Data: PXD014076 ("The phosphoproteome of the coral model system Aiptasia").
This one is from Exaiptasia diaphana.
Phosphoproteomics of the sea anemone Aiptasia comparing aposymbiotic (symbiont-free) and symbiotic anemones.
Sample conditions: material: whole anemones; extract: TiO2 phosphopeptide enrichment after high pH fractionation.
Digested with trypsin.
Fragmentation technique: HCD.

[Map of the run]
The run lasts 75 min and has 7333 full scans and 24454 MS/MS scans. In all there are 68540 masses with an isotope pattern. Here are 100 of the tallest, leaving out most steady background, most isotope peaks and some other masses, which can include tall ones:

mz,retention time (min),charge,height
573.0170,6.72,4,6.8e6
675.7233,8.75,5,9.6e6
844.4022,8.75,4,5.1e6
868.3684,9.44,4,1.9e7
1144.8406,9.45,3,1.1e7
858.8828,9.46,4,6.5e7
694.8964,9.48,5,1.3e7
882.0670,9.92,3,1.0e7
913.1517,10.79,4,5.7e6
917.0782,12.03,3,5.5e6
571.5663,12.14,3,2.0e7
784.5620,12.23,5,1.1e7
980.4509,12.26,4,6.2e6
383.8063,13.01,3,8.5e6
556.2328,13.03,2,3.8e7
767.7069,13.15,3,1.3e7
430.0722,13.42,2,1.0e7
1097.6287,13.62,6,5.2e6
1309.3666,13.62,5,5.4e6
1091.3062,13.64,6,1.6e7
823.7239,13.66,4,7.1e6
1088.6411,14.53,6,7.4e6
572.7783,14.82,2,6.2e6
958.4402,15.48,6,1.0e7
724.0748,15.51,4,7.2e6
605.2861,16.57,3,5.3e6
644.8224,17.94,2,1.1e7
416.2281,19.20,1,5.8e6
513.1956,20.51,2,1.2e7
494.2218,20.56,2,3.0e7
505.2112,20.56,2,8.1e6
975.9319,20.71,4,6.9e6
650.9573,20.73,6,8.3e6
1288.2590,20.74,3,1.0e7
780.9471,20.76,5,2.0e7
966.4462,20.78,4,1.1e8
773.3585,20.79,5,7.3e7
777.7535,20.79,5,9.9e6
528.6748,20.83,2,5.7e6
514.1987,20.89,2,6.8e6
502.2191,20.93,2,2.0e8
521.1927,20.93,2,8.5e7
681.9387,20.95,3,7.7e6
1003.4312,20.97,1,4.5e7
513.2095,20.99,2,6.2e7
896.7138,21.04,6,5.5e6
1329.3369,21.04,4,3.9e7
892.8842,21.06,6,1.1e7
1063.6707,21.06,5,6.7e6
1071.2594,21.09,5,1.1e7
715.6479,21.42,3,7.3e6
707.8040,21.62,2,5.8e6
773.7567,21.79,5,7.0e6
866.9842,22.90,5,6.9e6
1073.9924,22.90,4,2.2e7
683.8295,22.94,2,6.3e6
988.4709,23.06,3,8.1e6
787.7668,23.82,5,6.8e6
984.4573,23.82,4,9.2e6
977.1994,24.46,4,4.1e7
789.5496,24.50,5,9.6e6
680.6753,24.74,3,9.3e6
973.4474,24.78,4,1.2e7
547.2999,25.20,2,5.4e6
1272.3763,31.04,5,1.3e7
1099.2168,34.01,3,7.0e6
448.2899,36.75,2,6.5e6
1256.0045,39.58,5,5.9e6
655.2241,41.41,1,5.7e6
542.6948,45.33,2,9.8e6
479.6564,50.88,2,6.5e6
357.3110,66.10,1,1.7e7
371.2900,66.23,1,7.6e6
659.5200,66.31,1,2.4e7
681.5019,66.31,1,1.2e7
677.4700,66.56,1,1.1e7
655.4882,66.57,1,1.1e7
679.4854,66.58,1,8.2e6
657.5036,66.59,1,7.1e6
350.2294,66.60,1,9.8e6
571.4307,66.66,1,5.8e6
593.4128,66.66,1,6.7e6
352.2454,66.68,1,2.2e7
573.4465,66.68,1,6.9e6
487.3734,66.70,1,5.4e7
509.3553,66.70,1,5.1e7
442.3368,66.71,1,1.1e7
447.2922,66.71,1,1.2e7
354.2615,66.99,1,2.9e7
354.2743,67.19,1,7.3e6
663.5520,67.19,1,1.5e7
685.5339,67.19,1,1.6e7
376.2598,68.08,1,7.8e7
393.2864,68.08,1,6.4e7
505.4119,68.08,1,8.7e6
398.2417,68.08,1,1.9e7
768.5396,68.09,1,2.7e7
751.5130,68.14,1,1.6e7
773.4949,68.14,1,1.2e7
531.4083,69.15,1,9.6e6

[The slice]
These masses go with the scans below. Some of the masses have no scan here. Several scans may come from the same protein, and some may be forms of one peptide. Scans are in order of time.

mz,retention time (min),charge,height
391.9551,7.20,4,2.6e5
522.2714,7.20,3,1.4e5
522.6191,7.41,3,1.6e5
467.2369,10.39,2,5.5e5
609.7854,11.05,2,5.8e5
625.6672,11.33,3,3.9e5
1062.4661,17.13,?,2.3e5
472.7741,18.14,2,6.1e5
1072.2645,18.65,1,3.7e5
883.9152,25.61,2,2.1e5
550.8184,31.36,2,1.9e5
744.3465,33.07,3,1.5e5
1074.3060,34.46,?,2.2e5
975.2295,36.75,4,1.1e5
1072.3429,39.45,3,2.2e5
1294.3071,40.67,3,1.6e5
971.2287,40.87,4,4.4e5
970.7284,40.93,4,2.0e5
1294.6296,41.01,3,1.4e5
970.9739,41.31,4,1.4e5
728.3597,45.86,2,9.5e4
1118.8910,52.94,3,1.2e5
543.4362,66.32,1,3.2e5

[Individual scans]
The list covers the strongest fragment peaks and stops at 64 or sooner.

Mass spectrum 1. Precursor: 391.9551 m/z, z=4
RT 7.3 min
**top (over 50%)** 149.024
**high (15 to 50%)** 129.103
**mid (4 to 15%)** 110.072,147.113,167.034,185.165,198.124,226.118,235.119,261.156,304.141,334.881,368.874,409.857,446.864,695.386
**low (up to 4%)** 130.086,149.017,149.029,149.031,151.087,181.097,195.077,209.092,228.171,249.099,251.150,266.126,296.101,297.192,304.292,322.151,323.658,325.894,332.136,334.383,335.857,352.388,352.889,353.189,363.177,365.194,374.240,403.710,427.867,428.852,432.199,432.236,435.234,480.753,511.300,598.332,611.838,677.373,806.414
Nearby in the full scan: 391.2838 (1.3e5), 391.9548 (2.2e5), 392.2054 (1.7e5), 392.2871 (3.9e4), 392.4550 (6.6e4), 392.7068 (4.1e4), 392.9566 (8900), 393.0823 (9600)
What each peak is: 147.113 -> y1+ +K | 261.156 -> y2+ +N | 374.240 -> y3+ +L | 511.300 -> y4+ +H | 598.332 -> y5+ +S | 695.386 -> y6+ +P | 480.753 -> y8++ +HQ | 353.189 -> y9+++ +P | 129.103 -> y1-H2O+ | 130.086 -> y1-NH3+ | 677.373 -> y6-H2O+ | 806.414 -> y7-NH3+ | 403.710 -> y7-NH3++ | 185.165 -> a2+ | 304.141 -> internal PSH-H2O | 322.151 -> internal PSH | 363.177 -> internal PHQ | 365.194 -> internal HLN | 435.234 -> internal PSHL | 110.072 -> immonium H
Putative peptide: LVKS[Phospho]PHQPSHLNK
ID confidence: 99%
Source protein: C2H2-type domain-containing protein (A0A913X7E8)

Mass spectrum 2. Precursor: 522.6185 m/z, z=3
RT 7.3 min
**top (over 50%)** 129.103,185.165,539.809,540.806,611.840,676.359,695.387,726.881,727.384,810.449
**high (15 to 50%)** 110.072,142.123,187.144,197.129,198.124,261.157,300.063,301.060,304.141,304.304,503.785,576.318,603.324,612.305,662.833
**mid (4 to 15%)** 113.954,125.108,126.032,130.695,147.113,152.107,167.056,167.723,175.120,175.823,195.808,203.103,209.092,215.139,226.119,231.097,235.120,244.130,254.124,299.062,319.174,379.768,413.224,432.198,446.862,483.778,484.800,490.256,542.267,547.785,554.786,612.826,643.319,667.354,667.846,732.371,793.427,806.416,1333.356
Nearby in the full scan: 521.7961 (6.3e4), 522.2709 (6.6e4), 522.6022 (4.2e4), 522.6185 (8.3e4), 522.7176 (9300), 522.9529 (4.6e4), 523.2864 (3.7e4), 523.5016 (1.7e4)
What each peak is: 147.113 -> y1+ +K | 810.449 -> y7+ | 483.778 -> y8++ +R | 576.318 -> y10++ +AN | 611.840 -> y11++ +A | 676.359 -> y12++ +E | 726.881 -> y13++ +T | 215.139 -> b2+ +LT | 129.103 -> y1-H2O+ | 695.387 -> y6-H2O+ | 793.427 -> y7-NH3+ | 603.324 -> y11-NH3++ | 667.354 -> y12-H2O++ | 667.846 -> y12-NH3++ | 197.129 -> b2-H2O+ | 187.144 -> a2+ | 413.224 -> internal AANR | 727.384 -> y13++ isotope
Putative peptide: LTEAANRPPSERPK
ID confidence: 99%
Source protein: Endophilin-A (A0A913XHA1)

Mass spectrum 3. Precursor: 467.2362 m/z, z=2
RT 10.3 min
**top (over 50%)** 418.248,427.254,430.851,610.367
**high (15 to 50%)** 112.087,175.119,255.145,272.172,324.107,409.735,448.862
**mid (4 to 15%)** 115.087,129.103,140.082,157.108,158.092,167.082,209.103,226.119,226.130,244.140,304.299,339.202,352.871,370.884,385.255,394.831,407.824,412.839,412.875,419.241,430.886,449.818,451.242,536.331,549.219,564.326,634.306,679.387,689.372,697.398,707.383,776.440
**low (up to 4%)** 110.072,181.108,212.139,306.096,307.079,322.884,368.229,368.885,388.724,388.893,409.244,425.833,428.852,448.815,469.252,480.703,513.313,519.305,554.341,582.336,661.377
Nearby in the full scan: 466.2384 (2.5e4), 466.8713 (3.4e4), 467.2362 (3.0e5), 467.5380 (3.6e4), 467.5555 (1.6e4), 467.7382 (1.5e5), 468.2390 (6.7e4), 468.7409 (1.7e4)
What each peak is: 175.119 -> y1+ +R | 272.172 -> y2+ +P | 385.255 -> y3+ +I | 513.313 -> y4+ +Q | 610.367 -> y5+ +P | 324.107 -> b2+ +RS[Phospho] | 549.219 -> b4+ +PQ | 157.108 -> y1-H2O+ | 158.092 -> y1-NH3+ | 255.145 -> y2-NH3+ | 368.229 -> y3-NH3+ | 679.387 -> y6-H3PO4+ | 226.130 -> b2-H3PO4+ | 306.096 -> b2-H2O+ | 307.079 -> b2-NH3+ | 451.242 -> b4-H3PO4+ | 564.326 -> b5-H3PO4+ | 661.377 -> b6-H3PO4+ | 418.248 -> precursor-H3PO4++ | 226.119 -> internal PQ | 339.202 -> internal PQI | 112.087 -> immonium R-NH3
Putative peptide: RS[Phospho]PQIPR
ID confidence: 99%
Source protein: b(0,+)-type amino acid transporter 1 (A0A913X7I4)

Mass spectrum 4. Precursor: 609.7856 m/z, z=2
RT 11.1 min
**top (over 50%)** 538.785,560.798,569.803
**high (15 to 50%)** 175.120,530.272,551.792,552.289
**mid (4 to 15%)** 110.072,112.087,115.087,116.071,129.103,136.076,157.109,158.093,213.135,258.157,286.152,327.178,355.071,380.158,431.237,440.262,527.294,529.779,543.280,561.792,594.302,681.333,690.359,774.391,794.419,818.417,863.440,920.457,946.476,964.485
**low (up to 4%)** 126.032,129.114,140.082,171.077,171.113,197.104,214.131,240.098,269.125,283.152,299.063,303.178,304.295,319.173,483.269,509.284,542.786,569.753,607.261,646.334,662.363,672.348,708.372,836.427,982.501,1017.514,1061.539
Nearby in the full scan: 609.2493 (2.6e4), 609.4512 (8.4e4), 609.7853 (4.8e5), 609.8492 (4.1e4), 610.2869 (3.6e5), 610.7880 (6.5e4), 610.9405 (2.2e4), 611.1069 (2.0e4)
What each peak is: 175.120 -> y1+ +R | 303.178 -> y2+ +Q | 431.237 -> y3+ +Q | 594.302 -> y4+ +Y | 681.333 -> y5+ +S | 794.419 -> y6+ +L | 258.157 -> b2+ +RT | 157.109 -> y1-H2O+ | 158.093 -> y1-NH3+ | 286.152 -> y2-NH3+ | 863.440 -> y7-H3PO4+ | 964.485 -> y8-H3PO4+ | 327.178 -> b3-H3PO4+ | 440.262 -> b4-H3PO4+ | 527.294 -> b5-H3PO4+ | 607.261 -> b5-H2O+ | 690.359 -> b6-H3PO4+ | 818.417 -> b7-H3PO4+ | 946.476 -> b8-H3PO4+ | 129.114 -> a1+ | 560.798 -> precursor-H3PO4++ | 112.087 -> immonium R-NH3 | 136.076 -> immonium Y
Putative peptide: RTS[Phospho]LSYQQR
ID confidence: 99%
Source protein: EH domain-binding protein 1-like (A0A913YR04)

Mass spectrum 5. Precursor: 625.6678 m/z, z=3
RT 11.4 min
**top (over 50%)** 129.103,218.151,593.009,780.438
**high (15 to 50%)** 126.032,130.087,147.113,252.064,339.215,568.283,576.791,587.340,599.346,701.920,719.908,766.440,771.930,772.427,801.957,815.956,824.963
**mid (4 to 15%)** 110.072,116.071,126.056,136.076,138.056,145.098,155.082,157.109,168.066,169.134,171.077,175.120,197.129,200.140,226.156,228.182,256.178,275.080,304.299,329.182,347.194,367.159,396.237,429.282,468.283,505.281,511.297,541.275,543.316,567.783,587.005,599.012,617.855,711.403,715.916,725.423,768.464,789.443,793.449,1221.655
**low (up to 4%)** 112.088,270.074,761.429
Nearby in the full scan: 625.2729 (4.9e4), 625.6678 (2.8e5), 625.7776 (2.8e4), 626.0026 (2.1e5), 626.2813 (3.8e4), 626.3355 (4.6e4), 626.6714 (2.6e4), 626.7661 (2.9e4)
What each peak is: 147.113 -> y1+ +K | 218.151 -> y2+ +A | 347.194 -> y3+ +E | 543.316 -> y5+ +PV | 768.464 -> y7+ +PK | 719.908 -> y14++ | 256.178 -> b2+ +RV | 129.103 -> y1-H2O+ | 130.087 -> y1-NH3+ | 200.140 -> y2-H2O+ | 329.182 -> y3-H2O+ | 761.429 -> y15-H3PO4++ | 339.215 -> b3-H3PO4+ | 396.237 -> b4-H3PO4+ | 505.281 -> b10-H3PO4++ | 617.855 -> b12-H3PO4++ | 715.916 -> b14-H3PO4++ | 780.438 -> b15-H3PO4++ | 815.956 -> b16-H3PO4++ | 228.182 -> a2+ | 593.009 -> precursor-H3PO4+++ | 155.082 -> internal GP | 169.134 -> internal PV-CO | 197.129 -> internal PV | 226.156 -> internal PK | 112.088 -> immonium R-NH3
Putative peptide: RVT[Phospho]GPSSVSRPKPVEAK
ID confidence: 70%
Not ruled out: RVTGPS[Phospho]SVSRPKPVEAK - 25%
The site of the modification is ambiguous.
Source protein: PDZ domain-containing protein (A0A913X8C2)

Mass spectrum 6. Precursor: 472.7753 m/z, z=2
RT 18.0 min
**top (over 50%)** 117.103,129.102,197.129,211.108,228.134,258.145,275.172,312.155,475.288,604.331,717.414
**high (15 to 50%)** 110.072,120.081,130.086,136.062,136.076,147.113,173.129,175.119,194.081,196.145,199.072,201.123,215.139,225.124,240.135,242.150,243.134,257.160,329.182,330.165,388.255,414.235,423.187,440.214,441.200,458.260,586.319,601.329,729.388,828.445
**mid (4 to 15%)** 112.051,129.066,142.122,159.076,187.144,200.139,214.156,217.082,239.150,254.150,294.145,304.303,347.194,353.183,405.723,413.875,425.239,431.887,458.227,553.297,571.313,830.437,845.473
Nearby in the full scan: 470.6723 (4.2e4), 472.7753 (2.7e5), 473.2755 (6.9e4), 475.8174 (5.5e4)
What each peak is: 147.113 -> y1+ +K | 275.172 -> y2+ +Q | 388.255 -> y3+ +L | 475.288 -> y4+ +S | 604.331 -> y5+ +E | 717.414 -> y6+ +I | 845.473 -> y7+ +Q | 228.134 -> b2+ +VQ | 129.102 -> y1-H2O+ | 130.086 -> y1-NH3+ | 257.160 -> y2-H2O+ | 258.145 -> y2-NH3+ | 458.260 -> y4-NH3+ | 586.319 -> y5-H2O+ | 828.445 -> y7-NH3+ | 414.235 -> y7-H2O++ | 211.108 -> b2-NH3+ | 200.139 -> a2+ | 173.129 -> internal SL-CO | 199.072 -> internal ES-H2O | 201.123 -> internal SL | 214.156 -> internal QI-CO | 215.139 -> internal IE-CO | 217.082 -> internal ES | 225.124 -> internal IE-H2O | 242.150 -> internal QI | 243.134 -> internal IE | 312.155 -> internal IES-H2O | 329.182 -> internal SLQ | 330.165 -> internal IES | 458.227 -> internal QIES
Putative peptide: VQIESLQK
ID confidence: 99%
Source protein: Uncharacterized protein (A0A913WWE5)

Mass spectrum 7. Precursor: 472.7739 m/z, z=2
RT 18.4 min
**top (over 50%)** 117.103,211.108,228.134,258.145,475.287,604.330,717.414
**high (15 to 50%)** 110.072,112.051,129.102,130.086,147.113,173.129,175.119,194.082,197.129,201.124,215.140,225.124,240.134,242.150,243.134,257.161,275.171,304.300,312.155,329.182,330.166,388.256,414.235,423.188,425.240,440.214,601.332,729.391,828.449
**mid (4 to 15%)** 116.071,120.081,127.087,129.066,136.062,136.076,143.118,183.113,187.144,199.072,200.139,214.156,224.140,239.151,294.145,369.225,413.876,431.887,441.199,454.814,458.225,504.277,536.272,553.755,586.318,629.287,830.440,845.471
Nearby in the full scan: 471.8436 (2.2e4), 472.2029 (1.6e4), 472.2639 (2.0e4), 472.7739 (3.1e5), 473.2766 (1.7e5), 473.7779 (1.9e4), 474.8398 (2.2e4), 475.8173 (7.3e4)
Same precursor as scan 6 and at about the same time. Shared peaks include scan 6's b2+, y1+, y2+, y3+, y4+, y5+, y6+ and y7+.
What each peak is: 147.113 -> y1+ +K | 275.171 -> y2+ +Q | 388.256 -> y3+ +L | 475.287 -> y4+ +S | 604.330 -> y5+ +E | 717.414 -> y6+ +I | 845.471 -> y7+ +Q | 228.134 -> b2+ +VQ | 129.102 -> y1-H2O+ | 130.086 -> y1-NH3+ | 257.161 -> y2-H2O+ | 258.145 -> y2-NH3+ | 586.318 -> y5-H2O+ | 828.449 -> y7-NH3+ | 414.235 -> y7-H2O++ | 211.108 -> b2-NH3+ | 200.139 -> a2+ | 173.129 -> internal SL-CO | 183.113 -> internal SL-H2O | 201.124 -> internal SL | 214.156 -> internal QI-CO | 215.140 -> internal IE-CO | 225.124 -> internal IE-H2O | 242.150 -> internal QI | 243.134 -> internal IE | 312.155 -> internal IES-H2O | 329.182 -> internal SLQ | 330.166 -> internal IES | 458.225 -> internal QIES
Putative peptide: VQIESLQK
ID confidence: 99%
Source protein: Uncharacterized protein (A0A913WWE5)

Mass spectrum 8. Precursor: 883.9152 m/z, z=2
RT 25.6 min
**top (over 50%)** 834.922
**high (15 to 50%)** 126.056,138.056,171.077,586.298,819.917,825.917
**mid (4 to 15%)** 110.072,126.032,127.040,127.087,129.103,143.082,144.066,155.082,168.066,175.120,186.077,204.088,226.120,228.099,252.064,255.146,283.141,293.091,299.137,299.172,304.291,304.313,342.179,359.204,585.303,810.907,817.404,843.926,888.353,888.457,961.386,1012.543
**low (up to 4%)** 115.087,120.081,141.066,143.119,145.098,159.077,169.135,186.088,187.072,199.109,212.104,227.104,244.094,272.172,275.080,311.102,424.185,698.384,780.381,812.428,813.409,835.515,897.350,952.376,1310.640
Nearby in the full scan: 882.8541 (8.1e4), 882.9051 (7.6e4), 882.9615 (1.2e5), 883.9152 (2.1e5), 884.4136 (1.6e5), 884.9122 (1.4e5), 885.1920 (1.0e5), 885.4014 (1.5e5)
What each peak is: 175.120 -> y1+ +R | 272.172 -> y2+ +P | 359.204 -> y3+ +S | 585.303 -> y5+ +PE | 698.384 -> y6+ +L | 812.428 -> y7+ +N | 1012.543 -> y9+ +SL | 159.077 -> b2+ +GT | 255.146 -> y2-NH3+ | 342.179 -> y3-NH3+ | 141.066 -> b2-H2O+ | 212.104 -> b3-H2O+ | 299.137 -> b4-H3PO4+ | 1310.640 -> b13-H3PO4+ | 834.922 -> precursor-H3PO4++
Putative peptide: GTAS[Phospho]SRDSLNLPESPR
ID confidence: 55%
Not ruled out: GTASS[Phospho]RDSLNLPESPR - 30%; something else - 15%
The site of the modification is ambiguous.
Source protein: Uncharacterized protein (A0A913WUC3)

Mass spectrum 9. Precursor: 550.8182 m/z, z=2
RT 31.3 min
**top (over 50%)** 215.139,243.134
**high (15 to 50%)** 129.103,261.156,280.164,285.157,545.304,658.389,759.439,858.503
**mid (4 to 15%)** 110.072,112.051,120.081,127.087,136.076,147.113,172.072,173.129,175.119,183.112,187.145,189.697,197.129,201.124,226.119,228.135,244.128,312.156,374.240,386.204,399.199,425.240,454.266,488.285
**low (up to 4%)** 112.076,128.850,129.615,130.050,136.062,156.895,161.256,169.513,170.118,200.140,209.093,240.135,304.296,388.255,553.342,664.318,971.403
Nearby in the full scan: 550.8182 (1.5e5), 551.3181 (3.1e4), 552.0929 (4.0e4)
What each peak is: 147.113 -> y1+ +K | 261.156 -> y2+ +N | 374.240 -> y3+ +L | 488.285 -> y4+ +N | 545.304 -> y5+ +G | 658.389 -> y6+ +I | 759.439 -> y7+ +T | 858.503 -> y8+ +V | 243.134 -> b2+ +LE | 129.103 -> y1-H2O+ | 244.128 -> y2-NH3+ | 425.240 -> b4-H2O+ | 215.139 -> a2+ | 172.072 -> internal GN | 173.129 -> internal VT-CO | 183.112 -> internal VT-H2O | 200.140 -> internal NL-CO | 201.124 -> internal VT | 228.135 -> internal NL | 285.157 -> internal IGN | 386.204 -> internal TIGN | 399.199 -> internal GNLN
Putative peptide: LEVTIGNLNK
ID confidence: 99%
Source protein: Uncharacterized protein (A0A913WWE5)

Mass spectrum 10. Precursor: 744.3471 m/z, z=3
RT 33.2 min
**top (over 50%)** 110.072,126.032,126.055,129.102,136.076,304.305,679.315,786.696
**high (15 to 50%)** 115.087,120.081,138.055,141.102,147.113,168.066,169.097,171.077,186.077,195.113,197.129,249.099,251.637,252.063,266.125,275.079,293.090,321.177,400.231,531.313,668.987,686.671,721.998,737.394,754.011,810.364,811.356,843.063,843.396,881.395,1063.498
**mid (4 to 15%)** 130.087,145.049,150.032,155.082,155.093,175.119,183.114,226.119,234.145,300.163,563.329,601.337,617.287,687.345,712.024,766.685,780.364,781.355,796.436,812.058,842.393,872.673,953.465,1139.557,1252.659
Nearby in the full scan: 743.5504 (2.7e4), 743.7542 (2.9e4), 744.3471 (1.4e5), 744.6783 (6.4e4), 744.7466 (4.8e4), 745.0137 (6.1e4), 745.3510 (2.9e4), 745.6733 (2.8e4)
What each peak is: 147.113 -> y1+ +K | 234.145 -> y2+ +S | 321.177 -> y3+ +S | 531.313 -> y5+ +PL | 266.125 -> b2+ +HQ | 679.315 -> b6+ | 810.364 -> b7+ +M | 881.395 -> b8+ +A | 129.102 -> y1-H2O+ | 130.087 -> y1-NH3+ | 737.394 -> y7-H3PO4+ | 953.465 -> y9-H3PO4+ | 1252.659 -> y12-H3PO4+ | 249.099 -> b2-NH3+ | 1063.498 -> b10-H2O+ | 110.072 -> immonium H
Putative peptide: HQELGNMALSVTDHS[Phospho]PLSSK
ID confidence: 95%
Source protein: HECT-type E3 ubiquitin transferase (A0A913YTH6)

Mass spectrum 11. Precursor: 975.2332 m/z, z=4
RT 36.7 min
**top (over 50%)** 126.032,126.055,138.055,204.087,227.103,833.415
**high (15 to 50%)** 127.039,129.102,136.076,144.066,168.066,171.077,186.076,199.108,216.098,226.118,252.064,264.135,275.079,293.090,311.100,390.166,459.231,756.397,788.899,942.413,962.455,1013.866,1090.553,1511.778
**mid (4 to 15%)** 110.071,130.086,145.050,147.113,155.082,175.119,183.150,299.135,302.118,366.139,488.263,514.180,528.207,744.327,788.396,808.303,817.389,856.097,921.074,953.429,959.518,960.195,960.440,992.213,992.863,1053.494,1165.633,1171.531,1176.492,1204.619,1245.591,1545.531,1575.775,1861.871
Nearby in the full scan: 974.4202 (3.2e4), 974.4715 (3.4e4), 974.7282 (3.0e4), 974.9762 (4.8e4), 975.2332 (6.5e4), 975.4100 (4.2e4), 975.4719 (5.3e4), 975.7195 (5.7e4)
What each peak is: 147.113 -> y1+ +K | 833.415 -> y8+ | 962.455 -> y9+ +E | 1090.553 -> y10+ +K | 1575.775 -> y15+ | 788.396 -> y15++ | 216.098 -> b2+ +SQ | 129.102 -> y1-H2O+ | 130.086 -> y1-NH3+ | 136.076 -> immonium Y | 788.899 -> y15++ isotope
Putative peptide: SQPEYSSPPPPS[Phospho]RPGQAPPVALP[Oxidation]GMAIKEPSSGPNFK with an M+2 precursor
ID confidence: 25%
Not ruled out: SQPEYSS[Phospho]PPPPSRPGQAPPVALPGM[Oxidation]AIKEPSSGPNFK with an M+2 precursor - 15%; SQPEYSSPPPPS[Phospho]RPGQAPPVALPGM[Oxidation]AIKEPSSGPNFK with an M+2 precursor - 5%; something else - 55%
The site of the modification is ambiguous.
Source protein: Uncharacterized protein (A0A913WTB5), if the peptide is right

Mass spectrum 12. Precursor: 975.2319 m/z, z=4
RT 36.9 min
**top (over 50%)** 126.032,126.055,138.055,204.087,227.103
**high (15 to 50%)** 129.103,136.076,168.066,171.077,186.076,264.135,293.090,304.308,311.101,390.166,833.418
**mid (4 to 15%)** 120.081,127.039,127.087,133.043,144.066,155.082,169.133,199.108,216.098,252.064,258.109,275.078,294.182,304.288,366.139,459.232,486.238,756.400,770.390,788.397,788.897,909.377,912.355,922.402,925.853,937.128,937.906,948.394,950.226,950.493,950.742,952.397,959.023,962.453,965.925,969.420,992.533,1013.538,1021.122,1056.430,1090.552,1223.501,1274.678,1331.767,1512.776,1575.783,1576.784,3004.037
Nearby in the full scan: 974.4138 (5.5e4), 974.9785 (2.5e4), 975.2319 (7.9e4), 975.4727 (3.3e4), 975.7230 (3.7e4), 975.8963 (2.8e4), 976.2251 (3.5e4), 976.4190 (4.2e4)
What each peak is: 294.182 -> y2+ +FK | 833.418 -> y8+ | 962.453 -> y9+ +E | 1090.552 -> y10+ +K | 1274.678 -> y12+ +AI | 1575.783 -> y15+ +P[Oxidation]GM | 788.397 -> y15++ | 216.098 -> b2+ +SQ | 922.402 -> b17++ | 129.103 -> y1-H2O+ | 950.226 -> precursor-H3PO4++++ | 120.081 -> immonium F | 136.076 -> immonium Y | 788.897 -> y15++ isotope | 1576.784 -> y15+ isotope
Putative peptide: SQPEYSSPPPPS[Phospho]RPGQAPPVALP[Oxidation]GMAIKEPSSGPNFK with an M+2 precursor
ID confidence: 35%
Not ruled out: SQPEYSS[Phospho]PPPPSRPGQAPPVALPGM[Oxidation]AIKEPSSGPNFK with an M+2 precursor - 20%; SQPEY[Phospho]SSPPPPSRPGQAPPVALPGM[Oxidation]AIKEPSSGPNFK with an M+2 precursor - 20%; SQPEYSSPPPPS[Phospho]RPGQAPPVALPGM[Oxidation]AIKEPSSGPNFK with an M+2 precursor - 5%; something else - 20%
The site of the modification is ambiguous.
Source protein: Uncharacterized protein (A0A913WTB5), if the peptide is right

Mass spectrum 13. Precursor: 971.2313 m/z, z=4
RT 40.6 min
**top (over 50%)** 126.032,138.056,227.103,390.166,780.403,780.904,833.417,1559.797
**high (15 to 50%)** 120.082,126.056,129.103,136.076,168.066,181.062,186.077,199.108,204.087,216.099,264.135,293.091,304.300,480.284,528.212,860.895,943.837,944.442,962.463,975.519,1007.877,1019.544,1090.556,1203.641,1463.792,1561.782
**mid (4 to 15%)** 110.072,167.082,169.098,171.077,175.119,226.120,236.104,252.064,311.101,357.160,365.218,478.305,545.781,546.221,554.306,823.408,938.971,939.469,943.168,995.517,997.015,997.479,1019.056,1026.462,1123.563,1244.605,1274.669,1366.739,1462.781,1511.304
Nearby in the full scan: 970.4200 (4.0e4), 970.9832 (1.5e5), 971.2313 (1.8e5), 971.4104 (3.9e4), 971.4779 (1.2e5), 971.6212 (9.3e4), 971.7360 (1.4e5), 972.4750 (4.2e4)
What each peak is: 833.417 -> y8+ | 962.463 -> y9+ +E | 1090.556 -> y10+ +K | 545.781 -> y10++ | 1203.641 -> y11+ +I | 1274.669 -> y12+ +A | 1559.797 -> y15+ +PGM | 780.403 -> y15++ | 1019.056 -> y20++ | 943.168 -> y28+++ | 1462.781 -> y29++ +P | 975.519 -> y29+++ | 1511.304 -> y30++ +P | 1007.877 -> y30+++ | 216.099 -> b2+ +SQ | 129.103 -> y1-H2O+ | 944.442 -> y9-H2O+ | 357.160 -> internal PGMA | 365.218 -> internal APPV | 390.166 -> internal PEY | 478.305 -> internal PPVAL | 120.082 -> immonium F | 136.076 -> immonium Y | 780.904 -> y15++ isotope
Putative peptide: SQPEYSS[Phospho]PPPPSRPGQAPPVALPGMAIKEPSSGPNFK with an M+2 precursor
ID confidence: 55%
Not ruled out: SQPEY[Phospho]SSPPPPSRPGQAPPVALPGMAIKEPSSGPNFK with an M+2 precursor - 15%; SQPEYS[Phospho]SPPPPSRPGQAPPVALPGMAIKEPSSGPNFK with an M+2 precursor - 15%; something else - 15%
The site of the modification is ambiguous.
Source protein: Uncharacterized protein (A0A913WTB5)

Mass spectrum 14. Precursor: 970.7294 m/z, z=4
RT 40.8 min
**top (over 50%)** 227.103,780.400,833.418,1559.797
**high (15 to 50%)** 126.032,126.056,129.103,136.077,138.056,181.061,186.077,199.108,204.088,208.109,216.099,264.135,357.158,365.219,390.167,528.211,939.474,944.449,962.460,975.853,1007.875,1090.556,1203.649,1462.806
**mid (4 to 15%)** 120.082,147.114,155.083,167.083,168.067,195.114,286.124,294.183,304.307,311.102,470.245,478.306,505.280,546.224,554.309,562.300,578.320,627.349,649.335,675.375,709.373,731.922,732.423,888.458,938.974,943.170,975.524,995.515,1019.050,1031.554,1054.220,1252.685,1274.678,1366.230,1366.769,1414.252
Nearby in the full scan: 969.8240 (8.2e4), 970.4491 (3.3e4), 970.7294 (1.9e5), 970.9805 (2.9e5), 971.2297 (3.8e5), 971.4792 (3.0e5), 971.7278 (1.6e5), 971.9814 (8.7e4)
What each peak is: 147.114 -> y1+ +K | 294.183 -> y2+ +F | 505.280 -> y4+ +PN | 562.300 -> y5+ +G | 649.335 -> y6+ +S | 833.418 -> y8+ +PS | 962.460 -> y9+ +E | 1090.556 -> y10+ +K | 1203.649 -> y11+ +I | 1274.678 -> y12+ +A | 1559.797 -> y15+ +PGM | 780.400 -> y15++ | 1019.050 -> y20++ | 1414.252 -> y28++ | 943.170 -> y28+++ | 975.524 -> y29+++ +P | 1007.875 -> y30+++ +P | 216.099 -> b2+ +SQ | 129.103 -> y1-H2O+ | 944.449 -> y9-H2O+ | 286.124 -> internal PGM | 357.158 -> internal PGMA | 365.219 -> internal APPV | 390.167 -> internal PEY | 470.245 -> internal PGMAI | 478.306 -> internal PPVAL | 120.082 -> immonium F | 136.077 -> immonium Y | 975.853 -> y29+++ isotope
Putative peptide: SQPEYSS[Phospho]PPPPSRPGQAPPVALPGMAIKEPSSGPNFK
ID confidence: 60%
Not ruled out: SQPEYS[Phospho]SPPPPSRPGQAPPVALPGMAIKEPSSGPNFK - 20%; something else - 20%
The site of the modification is ambiguous.
Source protein: Uncharacterized protein (A0A913WTB5), if the peptide is right

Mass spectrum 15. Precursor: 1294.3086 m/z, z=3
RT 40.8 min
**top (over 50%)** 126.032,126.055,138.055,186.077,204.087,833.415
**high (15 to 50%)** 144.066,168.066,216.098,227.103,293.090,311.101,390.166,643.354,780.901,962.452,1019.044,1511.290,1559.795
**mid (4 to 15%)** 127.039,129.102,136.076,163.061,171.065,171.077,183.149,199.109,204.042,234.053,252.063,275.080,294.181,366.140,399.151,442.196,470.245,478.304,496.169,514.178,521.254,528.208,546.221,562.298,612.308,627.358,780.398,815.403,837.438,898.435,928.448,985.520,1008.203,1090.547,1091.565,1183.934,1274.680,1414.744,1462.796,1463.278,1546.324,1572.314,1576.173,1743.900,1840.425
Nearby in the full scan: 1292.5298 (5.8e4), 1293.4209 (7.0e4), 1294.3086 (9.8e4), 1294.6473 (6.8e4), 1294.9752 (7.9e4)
What each peak is: 294.181 -> y2+ +FK | 562.298 -> y5+ +GPN | 833.415 -> y8+ +PSS | 962.452 -> y9+ +E | 1090.547 -> y10+ +K | 1274.680 -> y12+ +AI | 1559.795 -> y15+ +PGM | 780.398 -> y15++ | 1743.900 -> y17+ +AL | 1019.044 -> y20++ +PPV | 1462.796 -> y29++ | 1511.290 -> y30++ +P | 216.098 -> b2+ +SQ | 442.196 -> b4+ +PE | 129.102 -> y1-H2O+ | 815.403 -> y8-H2O+ | 390.166 -> internal PEY | 470.245 -> internal PGMAI | 478.304 -> internal PPVAL | 136.076 -> immonium Y | 780.901 -> y15++ isotope
Putative peptide: SQPEYSS[Phospho]PPPPSRPGQAPPVALPGMAIKEPSSGPNFK with an M+1 precursor
ID confidence: 60%
Not ruled out: SQPEYS[Phospho]SPPPPSRPGQAPPVALPGMAIKEPSSGPNFK with an M+1 precursor - 25%; SQPEY[Phospho]SSPPPPSRPGQAPPVALPGMAIKEPSSGPNFK with an M+1 precursor - 5%
The site of the modification is ambiguous.
Source protein: Uncharacterized protein (A0A913WTB5)

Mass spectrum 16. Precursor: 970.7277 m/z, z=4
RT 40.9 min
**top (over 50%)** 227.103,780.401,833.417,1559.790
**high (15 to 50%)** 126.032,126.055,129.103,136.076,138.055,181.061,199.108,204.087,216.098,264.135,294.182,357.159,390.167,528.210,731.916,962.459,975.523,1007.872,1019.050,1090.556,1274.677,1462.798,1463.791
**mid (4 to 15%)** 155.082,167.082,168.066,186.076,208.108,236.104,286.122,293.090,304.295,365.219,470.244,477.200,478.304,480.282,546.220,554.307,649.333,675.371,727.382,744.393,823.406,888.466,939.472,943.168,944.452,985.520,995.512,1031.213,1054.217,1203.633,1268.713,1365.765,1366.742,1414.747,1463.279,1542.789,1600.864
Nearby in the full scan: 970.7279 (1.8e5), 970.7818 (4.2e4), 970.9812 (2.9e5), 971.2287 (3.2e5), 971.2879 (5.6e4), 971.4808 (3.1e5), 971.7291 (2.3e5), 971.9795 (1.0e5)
What each peak is: 294.182 -> y2+ +FK | 649.333 -> y6+ | 833.417 -> y8+ +PS | 962.459 -> y9+ +E | 1090.556 -> y10+ +K | 1203.633 -> y11+ +I | 1274.677 -> y12+ +A | 1559.790 -> y15+ +PGM | 780.401 -> y15++ | 1019.050 -> y20++ | 943.168 -> y28+++ | 975.523 -> y29+++ +P | 1007.872 -> y30+++ +P | 216.098 -> b2+ +SQ | 129.103 -> y1-H2O+ | 944.452 -> y9-H2O+ | 286.122 -> internal PGM | 357.159 -> internal PGMA | 365.219 -> internal APPV | 390.167 -> internal PEY | 470.244 -> internal PGMAI | 477.200 -> internal PEYS | 478.304 -> internal PPVAL | 136.076 -> immonium Y
Putative peptide: SQPEYSS[Phospho]PPPPSRPGQAPPVALPGMAIKEPSSGPNFK
ID confidence: 55%
Not ruled out: SQPEYS[Phospho]SPPPPSRPGQAPPVALPGMAIKEPSSGPNFK - 20%; SQPEYSSPPPPS[Phospho]RPGQAPPVALPGMAIKEPSSGPNFK - 5%; SQPEY[Phospho]SSPPPPSRPGQAPPVALPGMAIKEPSSGPNFK - 5%
The site of the modification is ambiguous.
Source protein: Uncharacterized protein (A0A913WTB5)

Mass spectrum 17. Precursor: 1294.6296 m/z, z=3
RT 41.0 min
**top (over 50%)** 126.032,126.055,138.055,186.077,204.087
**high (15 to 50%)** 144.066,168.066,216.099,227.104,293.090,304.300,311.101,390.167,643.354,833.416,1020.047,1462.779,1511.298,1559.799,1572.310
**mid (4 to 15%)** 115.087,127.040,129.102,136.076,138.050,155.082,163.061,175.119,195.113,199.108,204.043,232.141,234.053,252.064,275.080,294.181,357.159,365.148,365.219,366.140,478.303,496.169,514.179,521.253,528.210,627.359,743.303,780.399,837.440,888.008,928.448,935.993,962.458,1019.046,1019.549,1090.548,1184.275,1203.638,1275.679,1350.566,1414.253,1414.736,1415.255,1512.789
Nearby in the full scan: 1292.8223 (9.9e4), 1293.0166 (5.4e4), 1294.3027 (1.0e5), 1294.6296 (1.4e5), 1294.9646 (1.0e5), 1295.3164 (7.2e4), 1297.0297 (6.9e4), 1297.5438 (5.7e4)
What each peak is: 294.181 -> y2+ +FK | 833.416 -> y8+ | 962.458 -> y9+ +E | 1090.548 -> y10+ +K | 1203.638 -> y11+ +I | 1559.799 -> y15+ | 780.399 -> y15++ | 1019.046 -> y20++ | 1414.253 -> y28++ | 1462.779 -> y29++ +P | 1511.298 -> y30++ +P | 216.099 -> b2+ +SQ | 129.102 -> y1-H2O+ | 136.076 -> immonium Y | 1019.549 -> y20++ isotope | 1020.047 -> y20++ 2nd isotope
Putative peptide: SQPEYSS[Phospho]PPPPSRPGQAPPVALPGMAIKEPSSGPNFK with an M+2 precursor
ID confidence: 45%
Not ruled out: SQPEYS[Phospho]SPPPPSRPGQAPPVALPGMAIKEPSSGPNFK with an M+2 precursor - 25%; SQPEY[Phospho]SSPPPPSRPGQAPPVALPGMAIKEPSSGPNFK with an M+2 precursor - 15%; something else - 15%
The site of the modification is ambiguous.
Source protein: Uncharacterized protein (A0A913WTB5)

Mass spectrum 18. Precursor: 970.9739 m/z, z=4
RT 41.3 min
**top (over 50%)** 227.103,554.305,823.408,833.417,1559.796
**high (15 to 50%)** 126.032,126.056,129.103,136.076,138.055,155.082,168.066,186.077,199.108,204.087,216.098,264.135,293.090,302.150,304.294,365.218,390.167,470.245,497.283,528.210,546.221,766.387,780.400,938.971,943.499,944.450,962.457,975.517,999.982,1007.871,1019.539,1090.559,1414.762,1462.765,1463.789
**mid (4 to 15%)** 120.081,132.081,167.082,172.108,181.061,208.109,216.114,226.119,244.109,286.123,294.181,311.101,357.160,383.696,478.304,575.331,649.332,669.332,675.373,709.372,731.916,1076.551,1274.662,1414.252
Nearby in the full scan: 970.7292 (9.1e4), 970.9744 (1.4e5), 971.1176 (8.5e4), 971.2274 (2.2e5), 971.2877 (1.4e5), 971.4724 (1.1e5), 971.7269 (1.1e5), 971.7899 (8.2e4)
What each peak is: 294.181 -> y2+ +FK | 649.332 -> y6+ | 833.417 -> y8+ +PS | 962.457 -> y9+ +E | 1090.559 -> y10+ +K | 1274.662 -> y12+ +AI | 1559.796 -> y15+ +PGM | 780.400 -> y15++ | 1414.252 -> y28++ | 975.517 -> y29+++ +P | 1007.871 -> y30+++ +P | 216.098 -> b2+ +SQ | 129.103 -> y1-H2O+ | 944.450 -> y9-H2O+ | 286.123 -> internal PGM | 357.160 -> internal PGMA | 365.218 -> internal APPV | 390.167 -> internal PEY | 470.245 -> internal PGMAI | 478.304 -> internal PPVAL | 120.081 -> immonium F | 136.076 -> immonium Y | 1414.762 -> y28++ isotope
Putative peptide: SQPEYSS[Phospho]PPPPSRPGQAPPVALPGMAIKEPSSGPNFK with an M+1 precursor
ID confidence: 60%
Not ruled out: SQPEYS[Phospho]SPPPPSRPGQAPPVALPGMAIKEPSSGPNFK with an M+1 precursor - 20%; SQPEY[Phospho]SSPPPPSRPGQAPPVALPGMAIKEPSSGPNFK with an M+1 precursor - 5%; something else - 15%
The site of the modification is ambiguous.
Source protein: Uncharacterized protein (A0A913WTB5)

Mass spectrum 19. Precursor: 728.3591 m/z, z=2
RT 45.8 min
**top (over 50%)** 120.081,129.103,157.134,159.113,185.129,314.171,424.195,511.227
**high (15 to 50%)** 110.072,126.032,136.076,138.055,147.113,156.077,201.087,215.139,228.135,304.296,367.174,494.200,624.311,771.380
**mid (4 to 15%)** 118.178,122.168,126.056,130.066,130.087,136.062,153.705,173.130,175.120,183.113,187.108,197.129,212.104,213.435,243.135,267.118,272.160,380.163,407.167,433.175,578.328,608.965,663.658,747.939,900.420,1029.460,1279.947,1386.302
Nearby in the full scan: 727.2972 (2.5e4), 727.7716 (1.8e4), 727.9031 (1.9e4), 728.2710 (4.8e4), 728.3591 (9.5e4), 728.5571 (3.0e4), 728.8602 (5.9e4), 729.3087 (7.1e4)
What each peak is: 156.077 -> y1+ +H | 367.174 -> y3+ +PN | 424.195 -> y4+ +G | 511.227 -> y5+ +S | 624.311 -> y6+ +I | 771.380 -> y7+ +F | 900.420 -> y8+ +E | 1029.460 -> y9+ +E | 185.129 -> b2+ +LA | 314.171 -> b3+ +E | 407.167 -> y4-NH3+ | 494.200 -> y5-NH3+ | 157.134 -> a2+ | 201.087 -> internal AE | 212.104 -> internal PN | 215.139 -> internal EL-CO | 243.135 -> internal EL | 110.072 -> immonium H | 120.081 -> immonium F
Putative peptide: LAELEEFISGPNH
ID confidence: 99%
Source protein: Clathrin heavy chain (A0A913Y4L1)

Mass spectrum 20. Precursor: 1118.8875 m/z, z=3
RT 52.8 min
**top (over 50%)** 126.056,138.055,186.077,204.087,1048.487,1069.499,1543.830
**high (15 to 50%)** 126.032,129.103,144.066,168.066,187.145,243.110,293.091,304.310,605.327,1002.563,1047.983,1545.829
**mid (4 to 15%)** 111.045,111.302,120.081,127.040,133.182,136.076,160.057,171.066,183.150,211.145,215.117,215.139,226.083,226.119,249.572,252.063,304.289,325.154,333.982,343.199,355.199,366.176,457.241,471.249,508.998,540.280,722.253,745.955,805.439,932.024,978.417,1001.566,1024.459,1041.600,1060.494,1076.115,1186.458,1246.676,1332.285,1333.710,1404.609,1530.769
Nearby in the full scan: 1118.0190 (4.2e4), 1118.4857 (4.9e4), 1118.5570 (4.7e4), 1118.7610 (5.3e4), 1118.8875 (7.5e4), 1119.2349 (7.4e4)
What each peak is: 605.327 -> y6+ | 805.439 -> y8+ +SL | 1001.566 -> y10+ +PV | 1246.676 -> y13+ +GTS | 1333.710 -> y14+ +S | 1543.830 -> y16+ +PL | 1041.600 -> y21++ | 215.139 -> b2+ +TL | 343.199 -> b3+ +Q | 457.241 -> b4+ +N | 129.103 -> y1-H2O+ | 1076.115 -> y22-H3PO4++ | 187.145 -> a2+ | 1002.563 -> y10+ isotope
Putative peptide: TLQNPSS[Phospho]APQS[Phospho]PSLKIPLSGTSPVSLGQSVSK with an M+2 precursor
ID confidence: 40%
Not ruled out: TLQNPS[Phospho]SAPQS[Phospho]PSLKIPLSGTSPVSLGQSVSK with an M+2 precursor - 40%; something else - 20%
The site of the modification is ambiguous.
Source protein: Epidermal growth factor receptor substrate 15-like 1 (A0A913WY62), if the peptide is right

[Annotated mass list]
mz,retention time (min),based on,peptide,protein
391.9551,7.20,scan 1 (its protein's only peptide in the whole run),LVKS[Phospho]PHQPSHLNK,C2H2-type domain-containing protein (A0A913X7E8) (rests on one peptide)
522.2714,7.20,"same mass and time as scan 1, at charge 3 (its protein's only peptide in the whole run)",LVKS[Phospho]PHQPSHLNK,C2H2-type domain-containing protein (A0A913X7E8) (rests on one peptide)
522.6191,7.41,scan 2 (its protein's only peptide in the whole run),LTEAANRPPSERPK,Endophilin-A (A0A913XHA1) (rests on one peptide)
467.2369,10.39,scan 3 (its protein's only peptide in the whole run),RS[Phospho]PQIPR,"b(0,+)-type amino acid transporter 1 (A0A913X7I4) (rests on one peptide)"
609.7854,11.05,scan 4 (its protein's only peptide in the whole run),RTS[Phospho]LSYQQR,EH domain-binding protein 1-like (A0A913YR04) (rests on one peptide)
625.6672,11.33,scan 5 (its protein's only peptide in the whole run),RVT[Phospho]GPSSVSRPKPVEAK (site uncertain),PDZ domain-containing protein (A0A913X8C2) (rests on one peptide)
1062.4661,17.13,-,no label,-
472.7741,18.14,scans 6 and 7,VQIESLQK,Uncharacterized protein (A0A913WWE5)
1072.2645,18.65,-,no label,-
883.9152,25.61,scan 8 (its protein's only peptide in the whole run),GTAS[Phospho]SRDSLNLPESPR (site uncertain),Uncharacterized protein (A0A913WUC3) (rests on one peptide)
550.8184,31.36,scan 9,LEVTIGNLNK,Uncharacterized protein (A0A913WWE5)
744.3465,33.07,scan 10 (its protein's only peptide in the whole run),HQELGNMALSVTDHS[Phospho]PLSSK,HECT-type E3 ubiquitin transferase (A0A913YTH6) (rests on one peptide)
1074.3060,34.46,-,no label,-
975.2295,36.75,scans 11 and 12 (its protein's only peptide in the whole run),SQPEYSSPPPPS[Phospho]RPGQAPPVALP[Oxidation]GMAIKEPSSGPNFK with an M+2 precursor (only a guess),"Uncharacterized protein (A0A913WTB5), if the peptide is right (rests on one peptide)"
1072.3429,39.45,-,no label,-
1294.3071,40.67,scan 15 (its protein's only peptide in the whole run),SQPEYSS[Phospho]PPPPSRPGQAPPVALPGMAIKEPSSGPNFK with an M+1 precursor (site uncertain),Uncharacterized protein (A0A913WTB5) (rests on one peptide)
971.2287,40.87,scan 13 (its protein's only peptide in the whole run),SQPEYSS[Phospho]PPPPSRPGQAPPVALPGMAIKEPSSGPNFK with an M+2 precursor (site uncertain),Uncharacterized protein (A0A913WTB5) (rests on one peptide)
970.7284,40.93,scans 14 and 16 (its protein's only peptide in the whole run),SQPEYSS[Phospho]PPPPSRPGQAPPVALPGMAIKEPSSGPNFK (uncertain),"Uncharacterized protein (A0A913WTB5), if the peptide is right (rests on one peptide)"
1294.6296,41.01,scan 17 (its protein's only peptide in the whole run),SQPEYSS[Phospho]PPPPSRPGQAPPVALPGMAIKEPSSGPNFK with an M+2 precursor (site uncertain),Uncharacterized protein (A0A913WTB5) (rests on one peptide)
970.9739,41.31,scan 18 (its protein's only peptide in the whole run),SQPEYSS[Phospho]PPPPSRPGQAPPVALPGMAIKEPSSGPNFK with an M+1 precursor (site uncertain),Uncharacterized protein (A0A913WTB5) (rests on one peptide)
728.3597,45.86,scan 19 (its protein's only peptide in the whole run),LAELEEFISGPNH,Clathrin heavy chain (A0A913Y4L1) (rests on one peptide)
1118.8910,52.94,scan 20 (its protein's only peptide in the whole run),TLQNPSS[Phospho]APQS[Phospho]PSLKIPLSGTSPVSLGQSVSK with an M+2 precursor (only a guess),"Epidermal growth factor receptor substrate 15-like 1 (A0A913WY62), if the peptide is right (rests on one peptide)"
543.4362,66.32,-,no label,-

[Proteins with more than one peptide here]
- Scans 6, 7 and 9: 2 peptides of Uncharacterized protein (A0A913WWE5). These scans cover residues 1202-1211 and 2361-2368 of its 2825 residues.